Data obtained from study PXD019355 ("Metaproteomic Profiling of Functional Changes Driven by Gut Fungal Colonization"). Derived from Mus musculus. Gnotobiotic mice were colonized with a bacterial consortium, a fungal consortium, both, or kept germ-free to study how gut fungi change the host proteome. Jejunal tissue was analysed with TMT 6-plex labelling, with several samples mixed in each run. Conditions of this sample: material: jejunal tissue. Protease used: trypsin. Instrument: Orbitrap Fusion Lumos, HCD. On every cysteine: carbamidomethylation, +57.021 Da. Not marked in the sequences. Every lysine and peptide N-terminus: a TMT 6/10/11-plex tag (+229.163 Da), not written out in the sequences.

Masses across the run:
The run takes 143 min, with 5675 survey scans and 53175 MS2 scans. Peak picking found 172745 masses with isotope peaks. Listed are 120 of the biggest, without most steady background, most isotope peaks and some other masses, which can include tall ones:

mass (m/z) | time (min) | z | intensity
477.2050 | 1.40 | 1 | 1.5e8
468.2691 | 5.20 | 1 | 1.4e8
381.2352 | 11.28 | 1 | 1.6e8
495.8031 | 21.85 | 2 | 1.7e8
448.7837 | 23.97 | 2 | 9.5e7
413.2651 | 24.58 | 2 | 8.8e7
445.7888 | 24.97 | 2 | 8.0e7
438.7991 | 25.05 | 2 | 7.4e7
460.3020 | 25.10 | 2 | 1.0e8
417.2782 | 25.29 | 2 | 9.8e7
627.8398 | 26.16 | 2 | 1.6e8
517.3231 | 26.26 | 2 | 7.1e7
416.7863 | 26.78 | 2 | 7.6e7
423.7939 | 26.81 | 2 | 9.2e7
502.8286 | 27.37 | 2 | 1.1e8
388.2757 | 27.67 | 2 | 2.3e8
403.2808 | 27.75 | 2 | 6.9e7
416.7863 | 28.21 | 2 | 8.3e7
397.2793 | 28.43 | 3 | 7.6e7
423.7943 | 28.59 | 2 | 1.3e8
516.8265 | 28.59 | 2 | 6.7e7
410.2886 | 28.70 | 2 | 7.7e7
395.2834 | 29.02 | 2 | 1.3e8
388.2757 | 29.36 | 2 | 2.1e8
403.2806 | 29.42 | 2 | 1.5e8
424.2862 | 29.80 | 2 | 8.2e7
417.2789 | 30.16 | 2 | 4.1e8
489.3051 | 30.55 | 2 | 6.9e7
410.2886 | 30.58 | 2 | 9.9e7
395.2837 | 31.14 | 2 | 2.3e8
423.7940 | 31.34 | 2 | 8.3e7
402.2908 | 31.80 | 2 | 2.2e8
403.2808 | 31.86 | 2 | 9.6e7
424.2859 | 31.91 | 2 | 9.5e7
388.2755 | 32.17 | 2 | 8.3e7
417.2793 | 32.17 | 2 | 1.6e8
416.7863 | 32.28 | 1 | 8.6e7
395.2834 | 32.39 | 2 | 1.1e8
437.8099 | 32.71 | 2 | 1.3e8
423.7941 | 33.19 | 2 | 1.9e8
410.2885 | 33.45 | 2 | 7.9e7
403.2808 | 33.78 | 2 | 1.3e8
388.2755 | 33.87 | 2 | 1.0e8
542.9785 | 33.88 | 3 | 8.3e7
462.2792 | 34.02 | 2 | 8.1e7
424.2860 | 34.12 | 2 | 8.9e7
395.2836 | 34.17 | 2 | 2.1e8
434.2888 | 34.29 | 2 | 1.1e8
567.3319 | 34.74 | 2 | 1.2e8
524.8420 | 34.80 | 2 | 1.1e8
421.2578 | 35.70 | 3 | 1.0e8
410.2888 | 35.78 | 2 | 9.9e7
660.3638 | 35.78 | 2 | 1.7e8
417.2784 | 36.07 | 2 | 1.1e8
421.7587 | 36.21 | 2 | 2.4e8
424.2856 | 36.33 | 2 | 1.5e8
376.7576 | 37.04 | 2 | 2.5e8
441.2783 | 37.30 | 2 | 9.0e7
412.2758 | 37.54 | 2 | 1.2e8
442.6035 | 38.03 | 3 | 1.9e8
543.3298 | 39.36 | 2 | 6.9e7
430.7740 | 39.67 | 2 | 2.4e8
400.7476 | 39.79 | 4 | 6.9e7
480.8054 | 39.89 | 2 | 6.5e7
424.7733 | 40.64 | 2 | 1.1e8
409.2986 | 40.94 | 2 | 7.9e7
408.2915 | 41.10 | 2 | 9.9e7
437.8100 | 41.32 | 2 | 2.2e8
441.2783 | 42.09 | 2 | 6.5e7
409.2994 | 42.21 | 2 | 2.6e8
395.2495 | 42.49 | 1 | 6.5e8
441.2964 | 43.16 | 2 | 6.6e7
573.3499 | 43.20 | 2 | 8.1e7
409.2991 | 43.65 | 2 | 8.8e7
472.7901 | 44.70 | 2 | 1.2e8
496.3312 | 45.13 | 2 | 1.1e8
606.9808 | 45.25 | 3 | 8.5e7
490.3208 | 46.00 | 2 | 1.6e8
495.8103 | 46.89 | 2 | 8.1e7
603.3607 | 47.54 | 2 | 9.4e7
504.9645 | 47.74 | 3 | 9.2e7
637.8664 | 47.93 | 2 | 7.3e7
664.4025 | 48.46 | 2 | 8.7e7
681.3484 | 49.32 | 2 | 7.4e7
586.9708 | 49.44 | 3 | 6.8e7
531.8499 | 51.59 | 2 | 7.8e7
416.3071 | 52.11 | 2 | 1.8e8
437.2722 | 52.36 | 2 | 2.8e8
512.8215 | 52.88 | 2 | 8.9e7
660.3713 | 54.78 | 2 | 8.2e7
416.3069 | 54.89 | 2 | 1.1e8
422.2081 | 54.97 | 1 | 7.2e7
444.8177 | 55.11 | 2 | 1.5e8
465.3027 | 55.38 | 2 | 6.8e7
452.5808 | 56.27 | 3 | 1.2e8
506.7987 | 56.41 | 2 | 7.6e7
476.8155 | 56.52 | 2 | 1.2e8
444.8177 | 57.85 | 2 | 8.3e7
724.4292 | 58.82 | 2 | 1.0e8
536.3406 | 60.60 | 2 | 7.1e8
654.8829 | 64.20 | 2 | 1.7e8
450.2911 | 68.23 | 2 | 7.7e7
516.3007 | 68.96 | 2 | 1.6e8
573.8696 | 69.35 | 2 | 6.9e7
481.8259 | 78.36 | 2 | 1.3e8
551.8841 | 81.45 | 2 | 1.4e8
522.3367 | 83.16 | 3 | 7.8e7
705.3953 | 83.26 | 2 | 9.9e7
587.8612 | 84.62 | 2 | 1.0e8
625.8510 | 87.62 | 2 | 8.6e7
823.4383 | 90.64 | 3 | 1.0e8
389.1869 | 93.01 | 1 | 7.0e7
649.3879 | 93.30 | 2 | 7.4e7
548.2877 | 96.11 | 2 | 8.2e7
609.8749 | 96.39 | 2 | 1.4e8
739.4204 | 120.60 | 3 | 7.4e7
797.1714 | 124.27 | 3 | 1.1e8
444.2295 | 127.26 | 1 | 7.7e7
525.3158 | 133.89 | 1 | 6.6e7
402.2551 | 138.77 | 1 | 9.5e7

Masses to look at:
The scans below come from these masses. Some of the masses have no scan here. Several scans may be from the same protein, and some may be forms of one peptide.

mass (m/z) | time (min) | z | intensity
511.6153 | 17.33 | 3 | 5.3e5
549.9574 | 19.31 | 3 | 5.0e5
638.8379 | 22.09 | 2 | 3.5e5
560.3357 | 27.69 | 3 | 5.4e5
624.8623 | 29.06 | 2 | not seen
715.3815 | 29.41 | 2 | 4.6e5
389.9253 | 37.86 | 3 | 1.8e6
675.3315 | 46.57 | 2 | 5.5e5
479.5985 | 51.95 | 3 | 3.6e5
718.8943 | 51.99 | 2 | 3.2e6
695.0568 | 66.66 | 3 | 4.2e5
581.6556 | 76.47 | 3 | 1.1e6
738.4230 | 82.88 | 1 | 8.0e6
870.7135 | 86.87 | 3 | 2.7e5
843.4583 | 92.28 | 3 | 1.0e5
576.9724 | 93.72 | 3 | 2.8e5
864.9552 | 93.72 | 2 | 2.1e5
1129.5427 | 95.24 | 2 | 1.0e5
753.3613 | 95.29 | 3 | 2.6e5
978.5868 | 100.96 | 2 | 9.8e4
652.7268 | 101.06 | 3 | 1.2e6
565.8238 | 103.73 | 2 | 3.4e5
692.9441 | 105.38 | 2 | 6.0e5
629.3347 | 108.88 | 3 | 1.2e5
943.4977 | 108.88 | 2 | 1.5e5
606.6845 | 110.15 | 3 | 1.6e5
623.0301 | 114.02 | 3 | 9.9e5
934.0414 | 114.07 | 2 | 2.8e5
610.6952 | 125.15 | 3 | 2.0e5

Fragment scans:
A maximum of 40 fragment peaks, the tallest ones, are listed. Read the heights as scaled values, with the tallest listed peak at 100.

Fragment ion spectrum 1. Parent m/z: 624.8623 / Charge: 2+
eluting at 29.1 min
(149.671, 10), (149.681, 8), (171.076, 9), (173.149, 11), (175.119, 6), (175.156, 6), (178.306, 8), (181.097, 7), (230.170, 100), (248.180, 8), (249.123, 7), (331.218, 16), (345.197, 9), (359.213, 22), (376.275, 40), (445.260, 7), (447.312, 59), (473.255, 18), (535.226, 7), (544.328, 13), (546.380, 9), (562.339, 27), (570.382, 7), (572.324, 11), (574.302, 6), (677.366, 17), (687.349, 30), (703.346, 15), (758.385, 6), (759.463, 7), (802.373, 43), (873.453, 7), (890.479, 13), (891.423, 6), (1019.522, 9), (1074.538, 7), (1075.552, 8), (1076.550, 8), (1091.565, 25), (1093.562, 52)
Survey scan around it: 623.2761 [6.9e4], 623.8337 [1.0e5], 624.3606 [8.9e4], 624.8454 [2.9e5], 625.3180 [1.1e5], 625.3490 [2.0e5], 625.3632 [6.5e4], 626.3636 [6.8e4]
Possible sequences: {"TNEEVAK": 0.99}
Protein: Matrin-3 (Matr3, Q8K310)
Labelled peaks: whole tag = 230.170; y_2 = 447.312; y_1 = 376.275; b_1 = 331.218; b_4 = 703.346; y_3 = 546.380; b_6 = 873.453; b_2 = 445.260; b_3 = 574.302

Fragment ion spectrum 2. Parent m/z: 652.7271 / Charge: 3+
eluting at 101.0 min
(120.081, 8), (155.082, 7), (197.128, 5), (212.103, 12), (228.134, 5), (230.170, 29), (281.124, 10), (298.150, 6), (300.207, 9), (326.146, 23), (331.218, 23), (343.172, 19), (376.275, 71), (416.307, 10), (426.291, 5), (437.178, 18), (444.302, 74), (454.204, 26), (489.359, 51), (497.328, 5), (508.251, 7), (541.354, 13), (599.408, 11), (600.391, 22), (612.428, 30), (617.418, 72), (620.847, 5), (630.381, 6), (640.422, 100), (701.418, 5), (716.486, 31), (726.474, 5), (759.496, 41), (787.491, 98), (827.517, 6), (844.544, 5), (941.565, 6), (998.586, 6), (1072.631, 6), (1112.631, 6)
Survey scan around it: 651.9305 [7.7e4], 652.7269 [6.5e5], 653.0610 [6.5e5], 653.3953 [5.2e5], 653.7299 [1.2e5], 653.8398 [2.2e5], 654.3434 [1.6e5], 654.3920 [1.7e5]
Possible sequences: {"TLPVFPGGNQVQIK": 0.99}
Protein: Solute carrier family 15 member 1 (Slc15a1, Q9JIP7)
Labelled peaks: b_4 = 640.422; b_5 = 787.491; b_2 = 444.302; y_3 = 617.418; y_1 = 376.275; y_2 = 489.359; a_5 = 759.496; y_4 = 716.486; a_4 = 612.428; whole tag = 230.170; internal-PGGNQ = 454.204; b_1 = 331.218; internal-PGGN = 326.146; y_3-NH3 = 600.391; b_3 = 541.354; internal-PGG = 212.103; y_3-H2O = 599.408; a_2 = 416.307; imm(F) = 120.081; internal-PG = 155.082; b_7 = 941.565; b_8 = 998.586; b_9 = 1112.631; y_5-NH3 = 827.517; y_8 = 1072.631; b_2-H2O = 426.291; y_5 = 844.544; internal-PV = 197.128; internal-QV = 228.134

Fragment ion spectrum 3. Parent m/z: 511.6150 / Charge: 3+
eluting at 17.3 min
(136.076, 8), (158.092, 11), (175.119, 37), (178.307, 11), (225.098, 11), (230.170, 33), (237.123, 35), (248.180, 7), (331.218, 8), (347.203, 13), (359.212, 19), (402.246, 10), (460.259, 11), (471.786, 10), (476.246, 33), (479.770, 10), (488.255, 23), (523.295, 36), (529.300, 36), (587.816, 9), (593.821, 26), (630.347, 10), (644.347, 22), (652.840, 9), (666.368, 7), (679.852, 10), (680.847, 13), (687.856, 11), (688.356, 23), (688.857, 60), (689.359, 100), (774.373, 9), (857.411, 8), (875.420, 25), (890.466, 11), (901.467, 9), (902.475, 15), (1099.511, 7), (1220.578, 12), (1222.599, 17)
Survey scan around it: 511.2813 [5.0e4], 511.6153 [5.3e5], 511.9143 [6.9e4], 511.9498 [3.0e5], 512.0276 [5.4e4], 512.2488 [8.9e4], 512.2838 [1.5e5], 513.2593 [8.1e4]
Possible sequences: {"EEPKDETAR": 0.99}
Protein: Membrane-associated progesterone receptor component 1 (Pgrmc1, O55022)
Labelled peaks: y_1 = 175.119; y_7++ = 523.295; b_5++ = 529.300; y_4 = 476.246; whole tag = 230.170; b_6++ = 593.821; b_2 = 488.255; b_7++ = 644.347; b_1 = 359.212; y_3 = 347.203; a_2 = 460.259; y_1-NH3 = 158.092; b_4++ = 471.786; y_8++ = 587.816; a_1 = 331.218

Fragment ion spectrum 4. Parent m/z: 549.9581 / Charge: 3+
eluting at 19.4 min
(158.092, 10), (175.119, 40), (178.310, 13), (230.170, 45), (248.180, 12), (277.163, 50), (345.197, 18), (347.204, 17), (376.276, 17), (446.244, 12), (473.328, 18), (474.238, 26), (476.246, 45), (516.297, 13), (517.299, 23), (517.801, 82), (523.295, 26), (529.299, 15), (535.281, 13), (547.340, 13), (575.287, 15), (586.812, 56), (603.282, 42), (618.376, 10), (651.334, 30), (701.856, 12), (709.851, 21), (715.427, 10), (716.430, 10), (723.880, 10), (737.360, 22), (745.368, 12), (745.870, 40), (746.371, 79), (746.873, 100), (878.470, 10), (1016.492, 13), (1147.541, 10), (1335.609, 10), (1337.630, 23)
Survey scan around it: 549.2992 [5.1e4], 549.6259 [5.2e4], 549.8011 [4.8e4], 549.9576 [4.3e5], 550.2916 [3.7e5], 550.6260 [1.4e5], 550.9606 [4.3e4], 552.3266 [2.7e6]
Relative to scan 3, the neutral mass is about 115.03 Da heavier. Recurring here: scan 3's y_1, y_3, y_4 and y_7++. Shifted by that mass, divided by the ion's charge: scan 3's b_1 to 474.238 (b_2 here), b_2 to 603.282 (b_3 here), b_4++ to 529.299 (b_5++ here), b_5++ to 586.812 (b_6++ here), b_6++ to 651.334 (b_7++ here).
Possible sequences: {"DEEPKDETAR": 0.99}
Protein: Membrane-associated progesterone receptor component 1 (Pgrmc1, O55022)
Labelled peaks: b_6++ = 586.812; whole tag = 230.170; y_4 = 476.246; b_3 = 603.282; y_1 = 175.119; b_7++ = 651.334; y_7++ = 523.295; b_2 = 474.238; b_1 = 345.197; y_3 = 347.204; b_5++ = 529.299; a_3 = 575.287; a_2 = 446.244; b_8++ = 701.856; y_1-NH3 = 158.092

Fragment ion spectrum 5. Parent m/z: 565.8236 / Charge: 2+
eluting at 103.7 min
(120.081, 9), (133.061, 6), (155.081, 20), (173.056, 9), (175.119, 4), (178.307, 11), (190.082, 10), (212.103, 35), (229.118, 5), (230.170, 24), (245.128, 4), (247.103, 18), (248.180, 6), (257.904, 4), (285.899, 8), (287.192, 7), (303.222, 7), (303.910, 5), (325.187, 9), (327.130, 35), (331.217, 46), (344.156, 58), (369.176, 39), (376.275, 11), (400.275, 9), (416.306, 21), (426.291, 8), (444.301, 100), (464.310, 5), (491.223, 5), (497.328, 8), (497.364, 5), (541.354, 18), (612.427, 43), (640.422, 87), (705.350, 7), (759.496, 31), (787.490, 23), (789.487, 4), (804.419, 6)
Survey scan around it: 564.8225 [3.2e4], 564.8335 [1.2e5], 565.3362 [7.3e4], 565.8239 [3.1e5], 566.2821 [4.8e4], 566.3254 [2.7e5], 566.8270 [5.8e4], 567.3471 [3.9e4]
Against scan 2, this peptide measures about 825.53 Da lighter. Recurring here: that scan's b_1, b_2, b_3, b_4 and b_5. Moved by the same mass: that scan's y_8 to 247.103 (y_3 here).
Possible sequences: {"TLPVFPGGN": 0.99}
Protein: Solute carrier family 15 member 1 (Slc15a1, Q9JIP7)
Labelled peaks: b_2 = 444.301; b_4 = 640.422; y_4 = 344.156; b_1 = 331.217; a_4 = 612.427; y_4-NH3 = 327.130; internal-PGG = 212.103; a_5 = 759.496; whole tag = 230.170; b_5 = 787.490; a_2 = 416.306; internal-PG = 155.081; y_3 = 247.103; b_3 = 541.354; y_2 = 190.082; y_2-NH3 = 173.056; imm(F) = 120.081; b_2-H2O = 426.291; a_1 = 303.222; y_1 = 133.061; y_5 = 491.223; internal-FP = 245.128

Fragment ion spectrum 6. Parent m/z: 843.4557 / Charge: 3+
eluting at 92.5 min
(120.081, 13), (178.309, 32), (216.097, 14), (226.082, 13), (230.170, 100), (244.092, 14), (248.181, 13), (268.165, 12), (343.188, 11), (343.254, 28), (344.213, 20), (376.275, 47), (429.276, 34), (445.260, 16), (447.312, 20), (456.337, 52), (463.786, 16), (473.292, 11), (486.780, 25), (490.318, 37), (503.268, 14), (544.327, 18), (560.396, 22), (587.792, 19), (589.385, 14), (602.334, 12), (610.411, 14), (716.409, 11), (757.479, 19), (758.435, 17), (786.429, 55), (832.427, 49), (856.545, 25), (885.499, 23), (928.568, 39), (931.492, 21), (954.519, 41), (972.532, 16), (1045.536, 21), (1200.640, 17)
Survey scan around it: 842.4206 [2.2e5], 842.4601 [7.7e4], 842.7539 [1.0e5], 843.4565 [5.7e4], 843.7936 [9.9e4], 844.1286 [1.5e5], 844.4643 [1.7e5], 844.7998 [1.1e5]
Possible sequences: {"SGEVTEVNEALAENPGLVNK": 0.90}
Protein: Glycine cleavage system H protein, mitochondrial (Gcsh, Q91WK5)
Labelled peaks: whole tag = 230.170; b_6 = 832.427; y_1 = 376.275; y_2 = 490.318; y_6 = 856.545; b_7 = 931.492; b_8 = 1045.536; b_3 = 503.268; y_3 = 589.385; b_4 = 602.334; internal-PGL = 268.165; y_2-NH3 = 473.292

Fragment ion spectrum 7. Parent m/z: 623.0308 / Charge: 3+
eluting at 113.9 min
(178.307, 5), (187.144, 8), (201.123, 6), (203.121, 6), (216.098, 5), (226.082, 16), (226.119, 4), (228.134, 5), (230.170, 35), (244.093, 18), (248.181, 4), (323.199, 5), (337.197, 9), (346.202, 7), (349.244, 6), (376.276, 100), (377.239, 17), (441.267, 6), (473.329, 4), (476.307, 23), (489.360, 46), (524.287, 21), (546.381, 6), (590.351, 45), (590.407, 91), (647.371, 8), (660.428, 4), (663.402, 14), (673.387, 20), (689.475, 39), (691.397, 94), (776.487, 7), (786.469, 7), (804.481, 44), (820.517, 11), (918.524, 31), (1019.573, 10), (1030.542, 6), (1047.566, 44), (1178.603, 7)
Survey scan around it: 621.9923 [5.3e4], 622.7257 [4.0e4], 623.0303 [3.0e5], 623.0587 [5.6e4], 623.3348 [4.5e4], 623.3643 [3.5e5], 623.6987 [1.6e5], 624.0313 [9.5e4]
Possible sequences: {"FVNTLNEMVTIK": 0.99}
Protein: Solute carrier family 15 member 1 (Slc15a1, Q9JIP7)
Labelled peaks: y_1 = 376.276; b_4 = 691.397; y_3 = 590.407; y_2 = 489.360; b_3 = 590.351; b_5 = 804.481; b_7 = 1047.566; y_4 = 689.475; whole tag = 230.170; b_6 = 918.524; b_2 = 476.307; b_4-H2O = 673.387; internal-NE = 244.093; b_1 = 377.239; internal-NE-H2O = 226.082; a_4 = 663.402; y_5 = 820.517; a_7 = 1019.573; b_8 = 1178.603; b_5-H2O = 786.469; a_5 = 776.487; a_1 = 349.244; b_7-NH3 = 1030.542; internal-VT = 201.123; internal-NT = 216.098; internal-LN = 228.134

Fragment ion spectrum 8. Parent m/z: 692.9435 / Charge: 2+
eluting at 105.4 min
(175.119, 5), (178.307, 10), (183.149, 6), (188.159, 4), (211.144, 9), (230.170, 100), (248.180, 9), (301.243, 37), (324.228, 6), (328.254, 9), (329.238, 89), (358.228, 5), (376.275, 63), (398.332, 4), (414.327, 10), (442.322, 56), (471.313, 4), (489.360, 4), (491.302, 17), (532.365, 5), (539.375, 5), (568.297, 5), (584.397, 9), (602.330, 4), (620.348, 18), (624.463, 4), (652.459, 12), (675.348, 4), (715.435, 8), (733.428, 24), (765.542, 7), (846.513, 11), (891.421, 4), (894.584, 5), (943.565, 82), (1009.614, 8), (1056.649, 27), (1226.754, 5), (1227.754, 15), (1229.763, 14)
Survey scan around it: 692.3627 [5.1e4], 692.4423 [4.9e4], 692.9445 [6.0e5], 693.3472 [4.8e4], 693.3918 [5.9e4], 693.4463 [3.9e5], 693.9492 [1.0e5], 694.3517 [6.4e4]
Possible sequences: {"VLPLLEDK": 0.98}
Protein: Twinfilin-1 (Twf1, Q91YR1) (or a close relative)
Labelled peaks: whole tag = 230.170; b_1 = 329.238; y_6 = 943.565; y_1 = 376.275; b_2 = 442.322; a_1 = 301.243; y_7 = 1056.649; y_4 = 733.428; y_3 = 620.348; y_2 = 491.302; b_4 = 652.459; y_5 = 846.513; a_2 = 414.327; internal-LP = 211.144; b_7 = 1009.614; b_5 = 765.542; internal-LPL = 324.228; internal-LP-CO = 183.149; b_3 = 539.375; internal-PLLED = 568.297; b_6 = 894.584; a_4 = 624.463; y_3-H2O = 602.330

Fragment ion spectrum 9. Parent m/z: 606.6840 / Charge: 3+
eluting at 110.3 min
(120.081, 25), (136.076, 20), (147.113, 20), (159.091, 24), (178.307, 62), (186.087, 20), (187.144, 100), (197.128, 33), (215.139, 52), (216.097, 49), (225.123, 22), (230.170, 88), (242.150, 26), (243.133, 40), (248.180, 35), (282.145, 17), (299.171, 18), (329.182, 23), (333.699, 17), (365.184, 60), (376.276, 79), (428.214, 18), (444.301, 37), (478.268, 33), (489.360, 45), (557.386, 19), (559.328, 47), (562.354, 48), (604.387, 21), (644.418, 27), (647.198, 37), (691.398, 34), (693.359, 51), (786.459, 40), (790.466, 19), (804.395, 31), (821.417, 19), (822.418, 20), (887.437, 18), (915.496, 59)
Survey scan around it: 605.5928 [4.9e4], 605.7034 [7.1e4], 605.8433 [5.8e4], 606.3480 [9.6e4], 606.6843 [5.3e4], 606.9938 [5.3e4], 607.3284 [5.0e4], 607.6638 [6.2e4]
Possible sequences: {"TLINDELVEWK": 0.99}
Protein: Signal transducer and activator of transcription 1 (Stat1, P42225)
Labelled peaks: whole tag = 230.170; y_1 = 376.276; b_6 = 915.496; y_2 = 562.354; b_5 = 786.459; b_2 = 444.301; y_3 = 691.398; imm(W) = 159.091; b_3 = 557.386; y_4 = 790.466

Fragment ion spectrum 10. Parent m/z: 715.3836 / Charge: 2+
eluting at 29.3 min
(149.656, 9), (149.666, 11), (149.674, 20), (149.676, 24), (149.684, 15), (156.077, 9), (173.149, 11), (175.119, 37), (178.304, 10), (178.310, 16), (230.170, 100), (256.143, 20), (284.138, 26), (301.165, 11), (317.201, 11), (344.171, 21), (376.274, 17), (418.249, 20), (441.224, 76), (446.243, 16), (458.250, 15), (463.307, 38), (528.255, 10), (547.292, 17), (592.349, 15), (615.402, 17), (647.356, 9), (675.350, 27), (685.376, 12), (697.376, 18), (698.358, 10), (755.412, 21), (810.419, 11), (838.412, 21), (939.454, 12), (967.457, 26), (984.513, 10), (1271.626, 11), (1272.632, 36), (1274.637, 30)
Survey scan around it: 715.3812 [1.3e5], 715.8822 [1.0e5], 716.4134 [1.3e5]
Possible sequences: {"SETQYESK": 0.99}
Protein: 14-3-3 protein gamma (Ywhag, P61982)
Labelled peaks: whole tag = 230.170; y_2 = 463.307; b_4 = 675.350; b_6 = 967.457; b_5 = 838.412; y_4 = 755.412; a_2 = 418.249; b_3 = 547.292; y_1 = 376.274; b_2 = 446.243; y_3 = 592.349; a_6 = 939.454; b_1 = 317.201; a_5 = 810.419; y_6 = 984.513; a_4 = 647.356

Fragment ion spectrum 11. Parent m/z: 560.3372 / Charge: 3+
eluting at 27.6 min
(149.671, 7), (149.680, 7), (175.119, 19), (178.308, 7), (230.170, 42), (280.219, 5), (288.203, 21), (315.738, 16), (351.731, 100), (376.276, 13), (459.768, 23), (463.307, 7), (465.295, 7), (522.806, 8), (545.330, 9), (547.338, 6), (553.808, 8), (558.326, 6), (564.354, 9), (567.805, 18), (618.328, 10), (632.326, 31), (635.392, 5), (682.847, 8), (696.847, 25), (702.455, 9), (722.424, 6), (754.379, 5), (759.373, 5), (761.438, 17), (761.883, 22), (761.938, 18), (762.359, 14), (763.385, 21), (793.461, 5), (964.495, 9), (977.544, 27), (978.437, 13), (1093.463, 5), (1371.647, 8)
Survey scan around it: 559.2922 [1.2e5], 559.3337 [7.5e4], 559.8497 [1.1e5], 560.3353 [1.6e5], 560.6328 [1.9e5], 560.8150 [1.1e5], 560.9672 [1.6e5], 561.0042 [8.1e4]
Possible sequences: {"KDPSASATSK": 0.99}
Protein: Matrin-3 (Matr3, Q8K310)
Labelled peaks: b_2++ = 351.731; whole tag = 230.170; y_8 = 977.544; y_1 = 376.276; y_3 = 564.354; b_2 = 702.455; b_6++ = 522.806; y_2 = 463.307; b_7++ = 558.326; y_5 = 722.424; y_4 = 635.392; y_6 = 793.461

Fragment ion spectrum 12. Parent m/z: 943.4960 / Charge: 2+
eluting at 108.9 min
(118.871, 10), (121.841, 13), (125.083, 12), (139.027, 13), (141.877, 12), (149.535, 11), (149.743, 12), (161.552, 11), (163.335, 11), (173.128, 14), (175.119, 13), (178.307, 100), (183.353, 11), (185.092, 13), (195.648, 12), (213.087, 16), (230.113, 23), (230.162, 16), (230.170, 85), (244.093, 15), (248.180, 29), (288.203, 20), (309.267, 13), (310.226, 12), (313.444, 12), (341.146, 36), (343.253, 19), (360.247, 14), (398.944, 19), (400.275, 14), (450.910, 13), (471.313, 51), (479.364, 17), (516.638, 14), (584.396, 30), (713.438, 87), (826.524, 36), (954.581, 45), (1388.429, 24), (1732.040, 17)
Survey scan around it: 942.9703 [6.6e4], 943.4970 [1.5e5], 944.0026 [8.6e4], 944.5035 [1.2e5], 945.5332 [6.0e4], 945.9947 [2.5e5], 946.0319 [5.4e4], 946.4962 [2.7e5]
Possible sequences: {"IGAIEIQPDQMQTVN": 0.99}
Protein: Solute carrier family 15 member 1 (Slc15a1, Q9JIP7)
Labelled peaks: b_5 = 713.438; whole tag = 230.170; b_3 = 471.313; b_7 = 954.581; b_6 = 826.524; internal-QPD = 341.146; b_4 = 584.396; b_1 = 343.253; b_2 = 400.275

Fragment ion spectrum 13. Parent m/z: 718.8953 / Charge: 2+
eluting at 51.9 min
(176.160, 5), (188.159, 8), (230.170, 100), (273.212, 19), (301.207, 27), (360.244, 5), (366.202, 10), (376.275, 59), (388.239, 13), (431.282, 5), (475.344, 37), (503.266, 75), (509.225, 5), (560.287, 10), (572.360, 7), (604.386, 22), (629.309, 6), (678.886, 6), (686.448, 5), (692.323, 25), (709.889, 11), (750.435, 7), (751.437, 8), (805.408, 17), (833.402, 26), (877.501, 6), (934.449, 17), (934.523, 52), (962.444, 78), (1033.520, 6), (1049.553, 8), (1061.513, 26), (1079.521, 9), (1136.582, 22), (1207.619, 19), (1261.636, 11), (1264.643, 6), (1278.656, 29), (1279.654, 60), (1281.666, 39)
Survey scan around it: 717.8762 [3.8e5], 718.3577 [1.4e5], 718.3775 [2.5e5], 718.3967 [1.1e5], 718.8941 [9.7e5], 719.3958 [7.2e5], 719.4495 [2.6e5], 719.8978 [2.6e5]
Possible sequences: {"ASDGCLEVK": 0.99}
Protein: Solute carrier family 15 member 1 (Slc15a1, Q9JIP7)
Labelled peaks: whole tag = 230.170; b_7 = 962.444; b_3 = 503.266; y_1 = 376.275; y_6 = 934.523; y_2 = 475.344; b_1 = 301.207; b_8 = 1061.513; b_6 = 833.402; y_3 = 604.386; y_8 = 1136.582; a_1 = 273.212; a_7 = 934.449; a_6 = 805.408; b_2 = 388.239; prec-H2O++ = 709.889; b_4 = 560.287; y_7 = 1049.553; y_5 = 877.501; a_8 = 1033.520; a_2 = 360.244

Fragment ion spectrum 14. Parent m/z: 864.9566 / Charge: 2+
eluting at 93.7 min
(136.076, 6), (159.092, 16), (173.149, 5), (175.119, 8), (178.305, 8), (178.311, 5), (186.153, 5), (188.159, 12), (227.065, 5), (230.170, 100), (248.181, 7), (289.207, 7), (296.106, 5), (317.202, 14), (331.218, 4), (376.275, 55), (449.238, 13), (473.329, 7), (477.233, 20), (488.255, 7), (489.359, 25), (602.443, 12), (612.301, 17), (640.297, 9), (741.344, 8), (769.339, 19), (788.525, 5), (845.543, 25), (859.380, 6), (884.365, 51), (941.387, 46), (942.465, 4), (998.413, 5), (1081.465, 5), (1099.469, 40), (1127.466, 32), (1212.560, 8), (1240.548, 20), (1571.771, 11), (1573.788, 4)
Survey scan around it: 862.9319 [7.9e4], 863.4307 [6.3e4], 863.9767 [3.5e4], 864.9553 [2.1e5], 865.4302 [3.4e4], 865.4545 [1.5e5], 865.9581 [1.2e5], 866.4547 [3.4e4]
Possible sequences: {"SCYEDGWLIK": 0.99}
Protein: Glycine cleavage system H protein, mitochondrial (Gcsh, Q91WK5)
Labelled peaks: whole tag = 230.170; y_1 = 376.275; b_5 = 884.365; b_6 = 941.387; a_7 = 1099.469; b_7 = 1127.466; y_5 = 845.543; y_2 = 489.359; b_8 = 1240.548; b_2 = 477.233; b_4 = 769.339; a_3 = 612.301; imm(W) = 159.092; b_1 = 317.202; a_2 = 449.238; y_3 = 602.443; b_3 = 640.297; a_4 = 741.344; a_8 = 1212.560; a_1 = 289.207; imm(Y) = 136.076; y_4 = 788.525

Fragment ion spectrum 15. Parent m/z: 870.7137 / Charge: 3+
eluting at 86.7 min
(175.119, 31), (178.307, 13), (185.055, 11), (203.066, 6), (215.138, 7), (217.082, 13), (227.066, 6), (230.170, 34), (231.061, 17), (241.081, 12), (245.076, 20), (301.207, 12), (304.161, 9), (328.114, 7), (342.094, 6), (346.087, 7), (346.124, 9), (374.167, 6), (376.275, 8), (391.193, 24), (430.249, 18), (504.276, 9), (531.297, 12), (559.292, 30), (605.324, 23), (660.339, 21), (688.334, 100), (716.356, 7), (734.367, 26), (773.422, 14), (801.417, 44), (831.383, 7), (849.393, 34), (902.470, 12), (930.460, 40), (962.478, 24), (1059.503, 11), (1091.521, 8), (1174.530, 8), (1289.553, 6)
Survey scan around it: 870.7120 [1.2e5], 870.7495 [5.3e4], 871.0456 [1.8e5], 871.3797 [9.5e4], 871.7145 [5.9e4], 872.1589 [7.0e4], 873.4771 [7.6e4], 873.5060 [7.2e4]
Possible sequences: {"AEEELEEDDDDELDETLSER": 0.99}
Protein: Mitochondrial import receptor subunit TOM22 homolog (Tomm22, Q9CPQ3)
Labelled peaks: b_4 = 688.334; b_5 = 801.417; b_6 = 930.460; whole tag = 230.170; y_7 = 849.393; y_1 = 175.119; b_3 = 559.292; y_6 = 734.367; y_3 = 391.193; y_8 = 962.478; y_5 = 605.324; a_4 = 660.339; internal-ED = 245.076; b_2 = 430.249; internal-DD = 231.061; a_5 = 773.422; internal-SE = 217.082; b_1 = 301.207; a_6 = 902.470; a_3 = 531.297; b_7 = 1059.503; y_4 = 504.276; y_2 = 304.161; internal-DET = 346.124; y_9 = 1091.521; b_8 = 1174.530; internal-DDD = 346.087; y_6-H2O = 716.356; internal-DET-H2O = 328.114; y_7-H2O = 831.383; internal-TL = 215.138; internal-ED-H2O = 227.066; y_3-NH3 = 374.167; internal-DD-CO = 203.066; b_9 = 1289.553

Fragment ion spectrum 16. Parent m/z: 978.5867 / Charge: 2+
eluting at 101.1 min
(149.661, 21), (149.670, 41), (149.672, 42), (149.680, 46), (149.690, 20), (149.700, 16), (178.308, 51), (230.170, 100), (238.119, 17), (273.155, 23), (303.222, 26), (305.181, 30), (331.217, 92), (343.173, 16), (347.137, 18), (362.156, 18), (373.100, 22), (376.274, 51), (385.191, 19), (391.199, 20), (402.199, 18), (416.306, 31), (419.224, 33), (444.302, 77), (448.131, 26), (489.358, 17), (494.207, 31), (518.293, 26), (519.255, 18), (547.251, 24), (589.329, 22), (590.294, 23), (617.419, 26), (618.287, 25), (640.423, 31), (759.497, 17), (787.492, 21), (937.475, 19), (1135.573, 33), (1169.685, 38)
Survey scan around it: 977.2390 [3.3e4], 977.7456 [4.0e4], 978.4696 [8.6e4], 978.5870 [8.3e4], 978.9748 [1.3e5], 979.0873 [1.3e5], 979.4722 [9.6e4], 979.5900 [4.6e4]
The same neutral mass as scan 2, in a different charge state and at about the same time. The peaks in common include that scan's b_1, b_2, b_4, b_5, y_1, y_2 and y_3.
Possible sequences: {"TLPVFPGGNQVQIK": 0.99}
Protein: Solute carrier family 15 member 1 (Slc15a1, Q9JIP7)
Labelled peaks: whole tag = 230.170; b_1 = 331.217; b_2 = 444.302; y_1 = 376.274; y_9 = 1169.685; a_2 = 416.306; b_4 = 640.423; y_3 = 617.419; a_1 = 303.222; b_5 = 787.492; a_5 = 759.497; y_2 = 489.358

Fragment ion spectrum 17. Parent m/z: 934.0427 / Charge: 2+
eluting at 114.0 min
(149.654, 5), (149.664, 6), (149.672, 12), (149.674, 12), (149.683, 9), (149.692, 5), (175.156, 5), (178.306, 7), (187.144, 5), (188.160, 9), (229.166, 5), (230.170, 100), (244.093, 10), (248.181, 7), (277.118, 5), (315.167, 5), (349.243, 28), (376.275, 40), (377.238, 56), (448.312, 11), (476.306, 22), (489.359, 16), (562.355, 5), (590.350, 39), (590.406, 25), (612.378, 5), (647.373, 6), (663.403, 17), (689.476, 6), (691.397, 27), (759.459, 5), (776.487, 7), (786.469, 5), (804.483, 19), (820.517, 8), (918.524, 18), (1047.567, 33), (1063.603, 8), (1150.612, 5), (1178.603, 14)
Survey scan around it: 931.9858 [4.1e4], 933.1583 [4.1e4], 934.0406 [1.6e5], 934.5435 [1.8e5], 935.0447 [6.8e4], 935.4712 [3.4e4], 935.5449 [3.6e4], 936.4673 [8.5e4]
Same neutral mass as scan 7, at another charge and at about the same time. Recurring here: scan 7's b_6, b_7, b_8, y_1, y_2, y_3, y_4 and y_5.
Possible sequences: {"FVNTLNEMVTIK": 0.99}
Protein: Solute carrier family 15 member 1 (Slc15a1, Q9JIP7)
Labelled peaks: whole tag = 230.170; b_1 = 377.238; y_1 = 376.275; b_3 = 590.350; b_7 = 1047.567; a_1 = 349.243; b_4 = 691.397; y_3 = 590.406; b_2 = 476.306; b_5 = 804.483; b_6 = 918.524; a_4 = 663.403; y_2 = 489.359; b_8 = 1178.603; a_2 = 448.312; internal-NE = 244.093; y_5 = 820.517; y_7 = 1063.603; a_5 = 776.487; y_4 = 689.476; a_3 = 562.355; internal-VNT = 315.167; a_8 = 1150.612; b_5-H2O = 786.469

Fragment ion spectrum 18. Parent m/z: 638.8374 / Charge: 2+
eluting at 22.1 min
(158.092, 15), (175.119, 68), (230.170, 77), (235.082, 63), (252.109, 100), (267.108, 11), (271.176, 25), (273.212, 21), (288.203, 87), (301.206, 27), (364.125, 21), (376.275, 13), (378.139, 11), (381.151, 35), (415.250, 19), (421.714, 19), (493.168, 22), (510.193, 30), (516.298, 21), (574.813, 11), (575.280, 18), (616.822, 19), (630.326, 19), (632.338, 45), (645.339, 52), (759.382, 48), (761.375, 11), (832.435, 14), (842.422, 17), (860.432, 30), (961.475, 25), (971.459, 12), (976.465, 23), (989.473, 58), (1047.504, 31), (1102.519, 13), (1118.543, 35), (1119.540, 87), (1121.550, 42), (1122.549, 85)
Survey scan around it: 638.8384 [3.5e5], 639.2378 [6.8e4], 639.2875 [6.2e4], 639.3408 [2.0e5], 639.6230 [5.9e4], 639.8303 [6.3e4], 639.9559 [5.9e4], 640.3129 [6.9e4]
Possible sequences: {"ANTENTELR": 0.99}
Protein: Twinfilin-1 (Twf1, Q91YR1)
Labelled peaks: y_2 = 288.203; whole tag = 230.170; y_1 = 175.119; b_7 = 989.473; b_4 = 645.339; b_5 = 759.382; y_5 = 632.338; b_6 = 860.432; b_1 = 301.206; a_7 = 961.475; y_2-NH3 = 271.176; y_8 = 976.465; a_1 = 273.212; b_3 = 516.298; b_2 = 415.250; prec-NH3++ = 630.326; b_6-H2O = 842.422; y_1-NH3 = 158.092; a_6 = 832.435; b_7-H2O = 971.459; y_6 = 761.375

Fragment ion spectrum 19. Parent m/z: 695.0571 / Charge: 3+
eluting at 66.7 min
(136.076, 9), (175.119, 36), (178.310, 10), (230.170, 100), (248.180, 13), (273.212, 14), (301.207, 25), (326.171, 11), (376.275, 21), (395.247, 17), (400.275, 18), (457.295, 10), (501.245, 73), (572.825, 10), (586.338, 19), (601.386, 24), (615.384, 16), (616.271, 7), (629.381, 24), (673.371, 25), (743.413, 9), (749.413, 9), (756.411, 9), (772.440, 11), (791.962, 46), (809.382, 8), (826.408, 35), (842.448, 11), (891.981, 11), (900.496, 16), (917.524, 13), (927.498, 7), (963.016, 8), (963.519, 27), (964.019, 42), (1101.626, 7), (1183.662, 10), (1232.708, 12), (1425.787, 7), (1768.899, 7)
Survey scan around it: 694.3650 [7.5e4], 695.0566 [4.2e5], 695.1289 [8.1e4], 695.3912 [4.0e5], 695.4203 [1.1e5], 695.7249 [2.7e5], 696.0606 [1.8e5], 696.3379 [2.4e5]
Possible sequences: {"AVGESVQKPLDYYR": 0.99}
Protein: UDP-glucose 4-epimerase (Gale, Q8R059)
Labelled peaks: whole tag = 230.170; y_3 = 501.245; b_11++ = 791.962; y_1 = 175.119; y_6 = 826.408; b_1 = 301.207; b_5 = 673.371; b_8++ = 629.381; b_4 = 586.338; b_2 = 400.275; b_7 = 900.496; a_1 = 273.212; y_12++ = 842.448; internal-PLD = 326.171; y_13++ = 891.981; b_6 = 772.440; b_3 = 457.295; y_7 = 1183.662; y_10++ = 749.413; imm(Y) = 136.076; y_6-NH3 = 809.382; y_4 = 616.271

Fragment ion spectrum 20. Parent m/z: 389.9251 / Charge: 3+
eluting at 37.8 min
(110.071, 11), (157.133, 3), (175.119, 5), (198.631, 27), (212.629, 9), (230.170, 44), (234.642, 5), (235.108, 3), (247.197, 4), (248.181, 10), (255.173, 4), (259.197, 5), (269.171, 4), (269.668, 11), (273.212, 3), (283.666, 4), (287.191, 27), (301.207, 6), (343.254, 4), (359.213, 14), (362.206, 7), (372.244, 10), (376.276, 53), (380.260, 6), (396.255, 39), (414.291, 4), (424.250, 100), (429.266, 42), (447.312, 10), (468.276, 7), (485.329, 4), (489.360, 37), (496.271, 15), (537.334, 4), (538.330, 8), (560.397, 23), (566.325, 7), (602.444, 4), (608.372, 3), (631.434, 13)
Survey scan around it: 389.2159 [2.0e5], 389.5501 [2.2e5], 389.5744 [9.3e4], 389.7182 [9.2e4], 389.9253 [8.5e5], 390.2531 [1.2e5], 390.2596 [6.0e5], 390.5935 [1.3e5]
Possible sequences: {"GHIAALK": 0.99}
Protein: UDP-glucose 4-epimerase (Gale, Q8R059)
Labelled peaks: b_2 = 424.250; y_1 = 376.276; whole tag = 230.170; a_2 = 396.255; y_2 = 489.360; b_1 = 287.191; y_3 = 560.397; y_4 = 631.434; imm(H) = 110.071; b_2++ = 212.629; a_1 = 259.197; b_3++ = 269.171; b_3 = 537.334; b_4 = 608.372

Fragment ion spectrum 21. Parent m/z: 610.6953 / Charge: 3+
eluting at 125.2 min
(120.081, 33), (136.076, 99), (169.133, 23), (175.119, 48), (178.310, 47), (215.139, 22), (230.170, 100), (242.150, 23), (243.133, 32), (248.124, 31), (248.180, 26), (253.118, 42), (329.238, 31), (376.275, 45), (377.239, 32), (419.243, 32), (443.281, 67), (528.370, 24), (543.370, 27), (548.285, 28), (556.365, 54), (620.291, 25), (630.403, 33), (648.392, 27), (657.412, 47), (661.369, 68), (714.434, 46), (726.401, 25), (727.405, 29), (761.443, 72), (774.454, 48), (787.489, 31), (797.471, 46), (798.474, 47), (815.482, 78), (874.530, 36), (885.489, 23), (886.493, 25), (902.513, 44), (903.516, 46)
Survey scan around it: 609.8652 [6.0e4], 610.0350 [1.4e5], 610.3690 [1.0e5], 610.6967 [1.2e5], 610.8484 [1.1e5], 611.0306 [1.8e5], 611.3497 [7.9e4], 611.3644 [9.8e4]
Possible sequences: {"VNLTGTIQLLEIMR": 0.99}
Protein: UDP-glucose 4-epimerase (Gale, Q8R059)
Labelled peaks: whole tag = 230.170; b_6 = 815.482; y_5 = 661.369; b_2 = 443.281; b_3 = 556.365; y_1 = 175.119; y_6 = 774.454; b_6-H2O M+1 = 798.474; b_4 = 657.412; y_7 M+1 = 903.516; b_5 = 714.434; b_6-H2O = 797.471; y_7 = 902.513; y_3 = 419.243; internal-LE = 243.133; b_1 = 329.238; a_6 = 787.489; y_4 = 548.285; y_7-NH3 M+1 = 886.493; a_3 = 528.370; y_7-NH3 = 885.489; internal-IQ = 242.150; internal-LT = 215.139

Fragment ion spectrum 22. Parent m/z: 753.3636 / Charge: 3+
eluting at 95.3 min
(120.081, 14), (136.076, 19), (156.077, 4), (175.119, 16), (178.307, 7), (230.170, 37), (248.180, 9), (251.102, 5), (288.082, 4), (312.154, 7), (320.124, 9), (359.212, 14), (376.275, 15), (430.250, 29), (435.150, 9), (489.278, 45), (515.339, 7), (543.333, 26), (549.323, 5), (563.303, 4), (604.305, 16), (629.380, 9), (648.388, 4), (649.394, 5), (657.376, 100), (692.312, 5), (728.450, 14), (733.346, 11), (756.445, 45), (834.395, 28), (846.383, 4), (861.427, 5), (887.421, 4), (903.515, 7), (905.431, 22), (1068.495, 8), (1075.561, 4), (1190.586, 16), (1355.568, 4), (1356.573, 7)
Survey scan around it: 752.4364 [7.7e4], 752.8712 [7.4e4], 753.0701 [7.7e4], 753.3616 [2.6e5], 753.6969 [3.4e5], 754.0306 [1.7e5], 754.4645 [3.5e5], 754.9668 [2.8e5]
Possible sequences: {"EALNVFGDDYATEDGTGVR": 0.99}
Protein: UDP-glucose 4-epimerase (Gale, Q8R059)
Labelled peaks: b_4 = 657.376; b_5 = 756.445; y_5 = 489.278; whole tag = 230.170; b_2 = 430.250; y_8 = 834.395; b_3 = 543.333; y_9 = 905.431; imm(Y) = 136.076; b_9 = 1190.586; y_1 = 175.119; y_6 = 604.305; imm(F) = 120.081; a_5 = 728.450; b_1 = 359.212; y_7 = 733.346; internal-FGDD = 435.150; internal-FGD = 320.124; a_4 = 629.380; y_10 = 1068.495; b_6 = 903.515; a_3 = 515.339; y_9-H2O = 887.421; internal-GDD = 288.082; y_13 = 1355.568; b_8 = 1075.561

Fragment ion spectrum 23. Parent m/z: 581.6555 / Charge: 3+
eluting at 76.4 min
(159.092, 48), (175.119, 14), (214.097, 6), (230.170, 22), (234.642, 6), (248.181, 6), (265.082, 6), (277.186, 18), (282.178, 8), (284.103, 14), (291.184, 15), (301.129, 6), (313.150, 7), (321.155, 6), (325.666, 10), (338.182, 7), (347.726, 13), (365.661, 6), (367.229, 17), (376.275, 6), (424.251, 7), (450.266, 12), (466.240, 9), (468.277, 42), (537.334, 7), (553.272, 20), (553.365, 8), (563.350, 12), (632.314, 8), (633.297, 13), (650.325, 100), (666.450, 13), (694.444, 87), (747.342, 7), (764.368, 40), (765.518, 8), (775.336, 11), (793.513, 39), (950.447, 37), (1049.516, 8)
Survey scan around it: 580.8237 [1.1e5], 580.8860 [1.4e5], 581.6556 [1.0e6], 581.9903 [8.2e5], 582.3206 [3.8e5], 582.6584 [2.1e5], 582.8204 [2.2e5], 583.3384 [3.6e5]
Possible sequences: {"HTLLVWNPSQYR": 0.99}
Protein: Solute carrier family 15 member 1 (Slc15a1, Q9JIP7)
Labelled peaks: y_5 = 650.325; b_4 = 694.444; imm(W) = 159.092; b_2 = 468.277; y_6 = 764.368; b_5 = 793.513; y_7 = 950.447; whole tag = 230.170; y_4 = 553.272; b_1 = 367.229; b_3++ = 291.184; y_1 = 175.119; b_4++ = 347.726; y_5-NH3 = 633.297; a_4 = 666.450; b_3-H2O = 563.350; b_2-H2O = 450.266; y_5++ = 325.666; y_3 = 466.240; a_3 = 553.365; y_5-H2O = 632.314; y_8 = 1049.516; a_5 = 765.518; b_3-H2O++ = 282.178; y_6-NH3 = 747.342; y_2 = 338.182; internal-PSQ = 313.150; b_2++ = 234.642; y_2-NH3 = 321.155; internal-WN = 301.129

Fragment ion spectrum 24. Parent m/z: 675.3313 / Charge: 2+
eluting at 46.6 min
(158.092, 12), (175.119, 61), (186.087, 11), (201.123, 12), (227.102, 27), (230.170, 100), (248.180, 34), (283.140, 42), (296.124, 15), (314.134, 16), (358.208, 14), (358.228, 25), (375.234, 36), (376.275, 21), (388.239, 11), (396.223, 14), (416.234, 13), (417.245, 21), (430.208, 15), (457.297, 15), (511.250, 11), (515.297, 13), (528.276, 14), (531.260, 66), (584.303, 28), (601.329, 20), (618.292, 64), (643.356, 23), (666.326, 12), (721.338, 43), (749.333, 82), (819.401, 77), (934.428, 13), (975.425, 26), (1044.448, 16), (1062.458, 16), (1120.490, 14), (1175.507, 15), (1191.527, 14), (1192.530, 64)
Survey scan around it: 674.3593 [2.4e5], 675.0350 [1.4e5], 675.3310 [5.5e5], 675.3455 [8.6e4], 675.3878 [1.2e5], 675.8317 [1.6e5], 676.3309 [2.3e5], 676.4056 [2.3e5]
Possible sequences: {"GEDSMPESLR": 0.99}
Protein: UDP-glucose 4-epimerase (Gale, Q8R059)
Labelled peaks: whole tag = 230.170; b_5 = 749.333; y_7 = 819.401; b_3 = 531.260; b_4 = 618.292; y_1 = 175.119; a_5 = 721.338; y_3 = 375.234; y_5-NH3 = 584.303; internal-PE = 227.102; b_7 = 975.425; y_5 = 601.329; internal-PES = 314.134; b_8 = 1062.458; b_8-H2O = 1044.448; internal-PES-H2O = 296.124; y_3-NH3 = 358.208; y_8 = 934.428; b_2 = 416.234; y_1-NH3 = 158.092; internal-SL = 201.123; prec-H2O++ = 666.326; a_2 = 388.239

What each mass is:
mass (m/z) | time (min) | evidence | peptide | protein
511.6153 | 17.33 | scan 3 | EEPKDETAR | Pgrmc1
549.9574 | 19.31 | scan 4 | DEEPKDETAR | Pgrmc1
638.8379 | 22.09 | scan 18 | ANTENTELR | Twf1
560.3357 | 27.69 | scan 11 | KDPSASATSK | Matr3
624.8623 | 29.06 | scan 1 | TNEEVAK | Matr3
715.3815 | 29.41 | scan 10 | SETQYESK | Ywhag
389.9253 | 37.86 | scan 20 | GHIAALK | Gale
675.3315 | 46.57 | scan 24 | GEDSMPESLR | Gale
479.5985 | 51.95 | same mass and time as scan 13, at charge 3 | ASDGCLEVK | Slc15a1
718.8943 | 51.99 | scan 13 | ASDGCLEVK | Slc15a1
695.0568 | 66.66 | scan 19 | AVGESVQKPLDYYR | Gale
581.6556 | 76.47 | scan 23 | HTLLVWNPSQYR | Slc15a1
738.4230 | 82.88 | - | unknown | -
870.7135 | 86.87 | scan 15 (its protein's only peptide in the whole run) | AEEELEEDDDDELDETLSER | Tomm22 (rests on one peptide)
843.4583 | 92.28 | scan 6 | SGEVTEVNEALAENPGLVNK | Gcsh
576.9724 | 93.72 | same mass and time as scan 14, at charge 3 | SCYEDGWLIK | Gcsh
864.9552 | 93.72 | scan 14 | SCYEDGWLIK | Gcsh
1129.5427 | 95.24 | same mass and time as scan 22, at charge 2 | EALNVFGDDYATEDGTGVR | Gale
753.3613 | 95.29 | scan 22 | EALNVFGDDYATEDGTGVR | Gale
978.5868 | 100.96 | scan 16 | TLPVFPGGNQVQIK | Slc15a1
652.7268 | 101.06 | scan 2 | TLPVFPGGNQVQIK | Slc15a1
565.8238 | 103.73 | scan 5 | TLPVFPGGN | Slc15a1
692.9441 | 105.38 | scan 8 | VLPLLEDK | Twf1 (or a close relative)
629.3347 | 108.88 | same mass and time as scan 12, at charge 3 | IGAIEIQPDQMQTVN | Slc15a1
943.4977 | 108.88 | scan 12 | IGAIEIQPDQMQTVN | Slc15a1
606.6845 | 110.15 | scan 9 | TLINDELVEWK | Stat1
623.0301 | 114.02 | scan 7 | FVNTLNEMVTIK | Slc15a1
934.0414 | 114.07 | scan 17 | FVNTLNEMVTIK | Slc15a1
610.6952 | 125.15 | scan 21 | VNLTGTIQLLEIMR | Gale

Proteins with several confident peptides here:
- Scans 1 and 11: 2 peptides of Matrin-3 (Matr3, Q8K310). These scans cover residues 701-710 and 810-816 of its 846 residues.
- Scans 2, 5, 7, 12, 13, 16, 17 and 23: 6 peptides of Solute carrier family 15 member 1 (Slc15a1, Q9JIP7). These scans cover residues 315-329, 385-398, 461-472, 491-502 and 562-570 of its 709 residues.
- Scans 3 and 4: 2 peptides of Membrane-associated progesterone receptor component 1 (Pgrmc1, O55022). These scans cover residues 183-192 of its 195 residues.
- Scans 6 and 14: 2 peptides of Glycine cleavage system H protein, mitochondrial (Gcsh, Q91WK5). These scans cover residues 114-143 of its 170 residues.
- Scans 8 and 18: 2 peptides of Twinfilin-1 (Twf1, Q91YR1). These scans cover residues 57-64 and 215-223 of its 350 residues. 1 of the peptides could also come from a close relative.
- Scans 19, 20, 21, 22 and 24: 5 peptides of UDP-glucose 4-epimerase (Gale, Q8R059). These scans cover residues 40-49, 92-119, 220-238 and 249-255 of its 347 residues.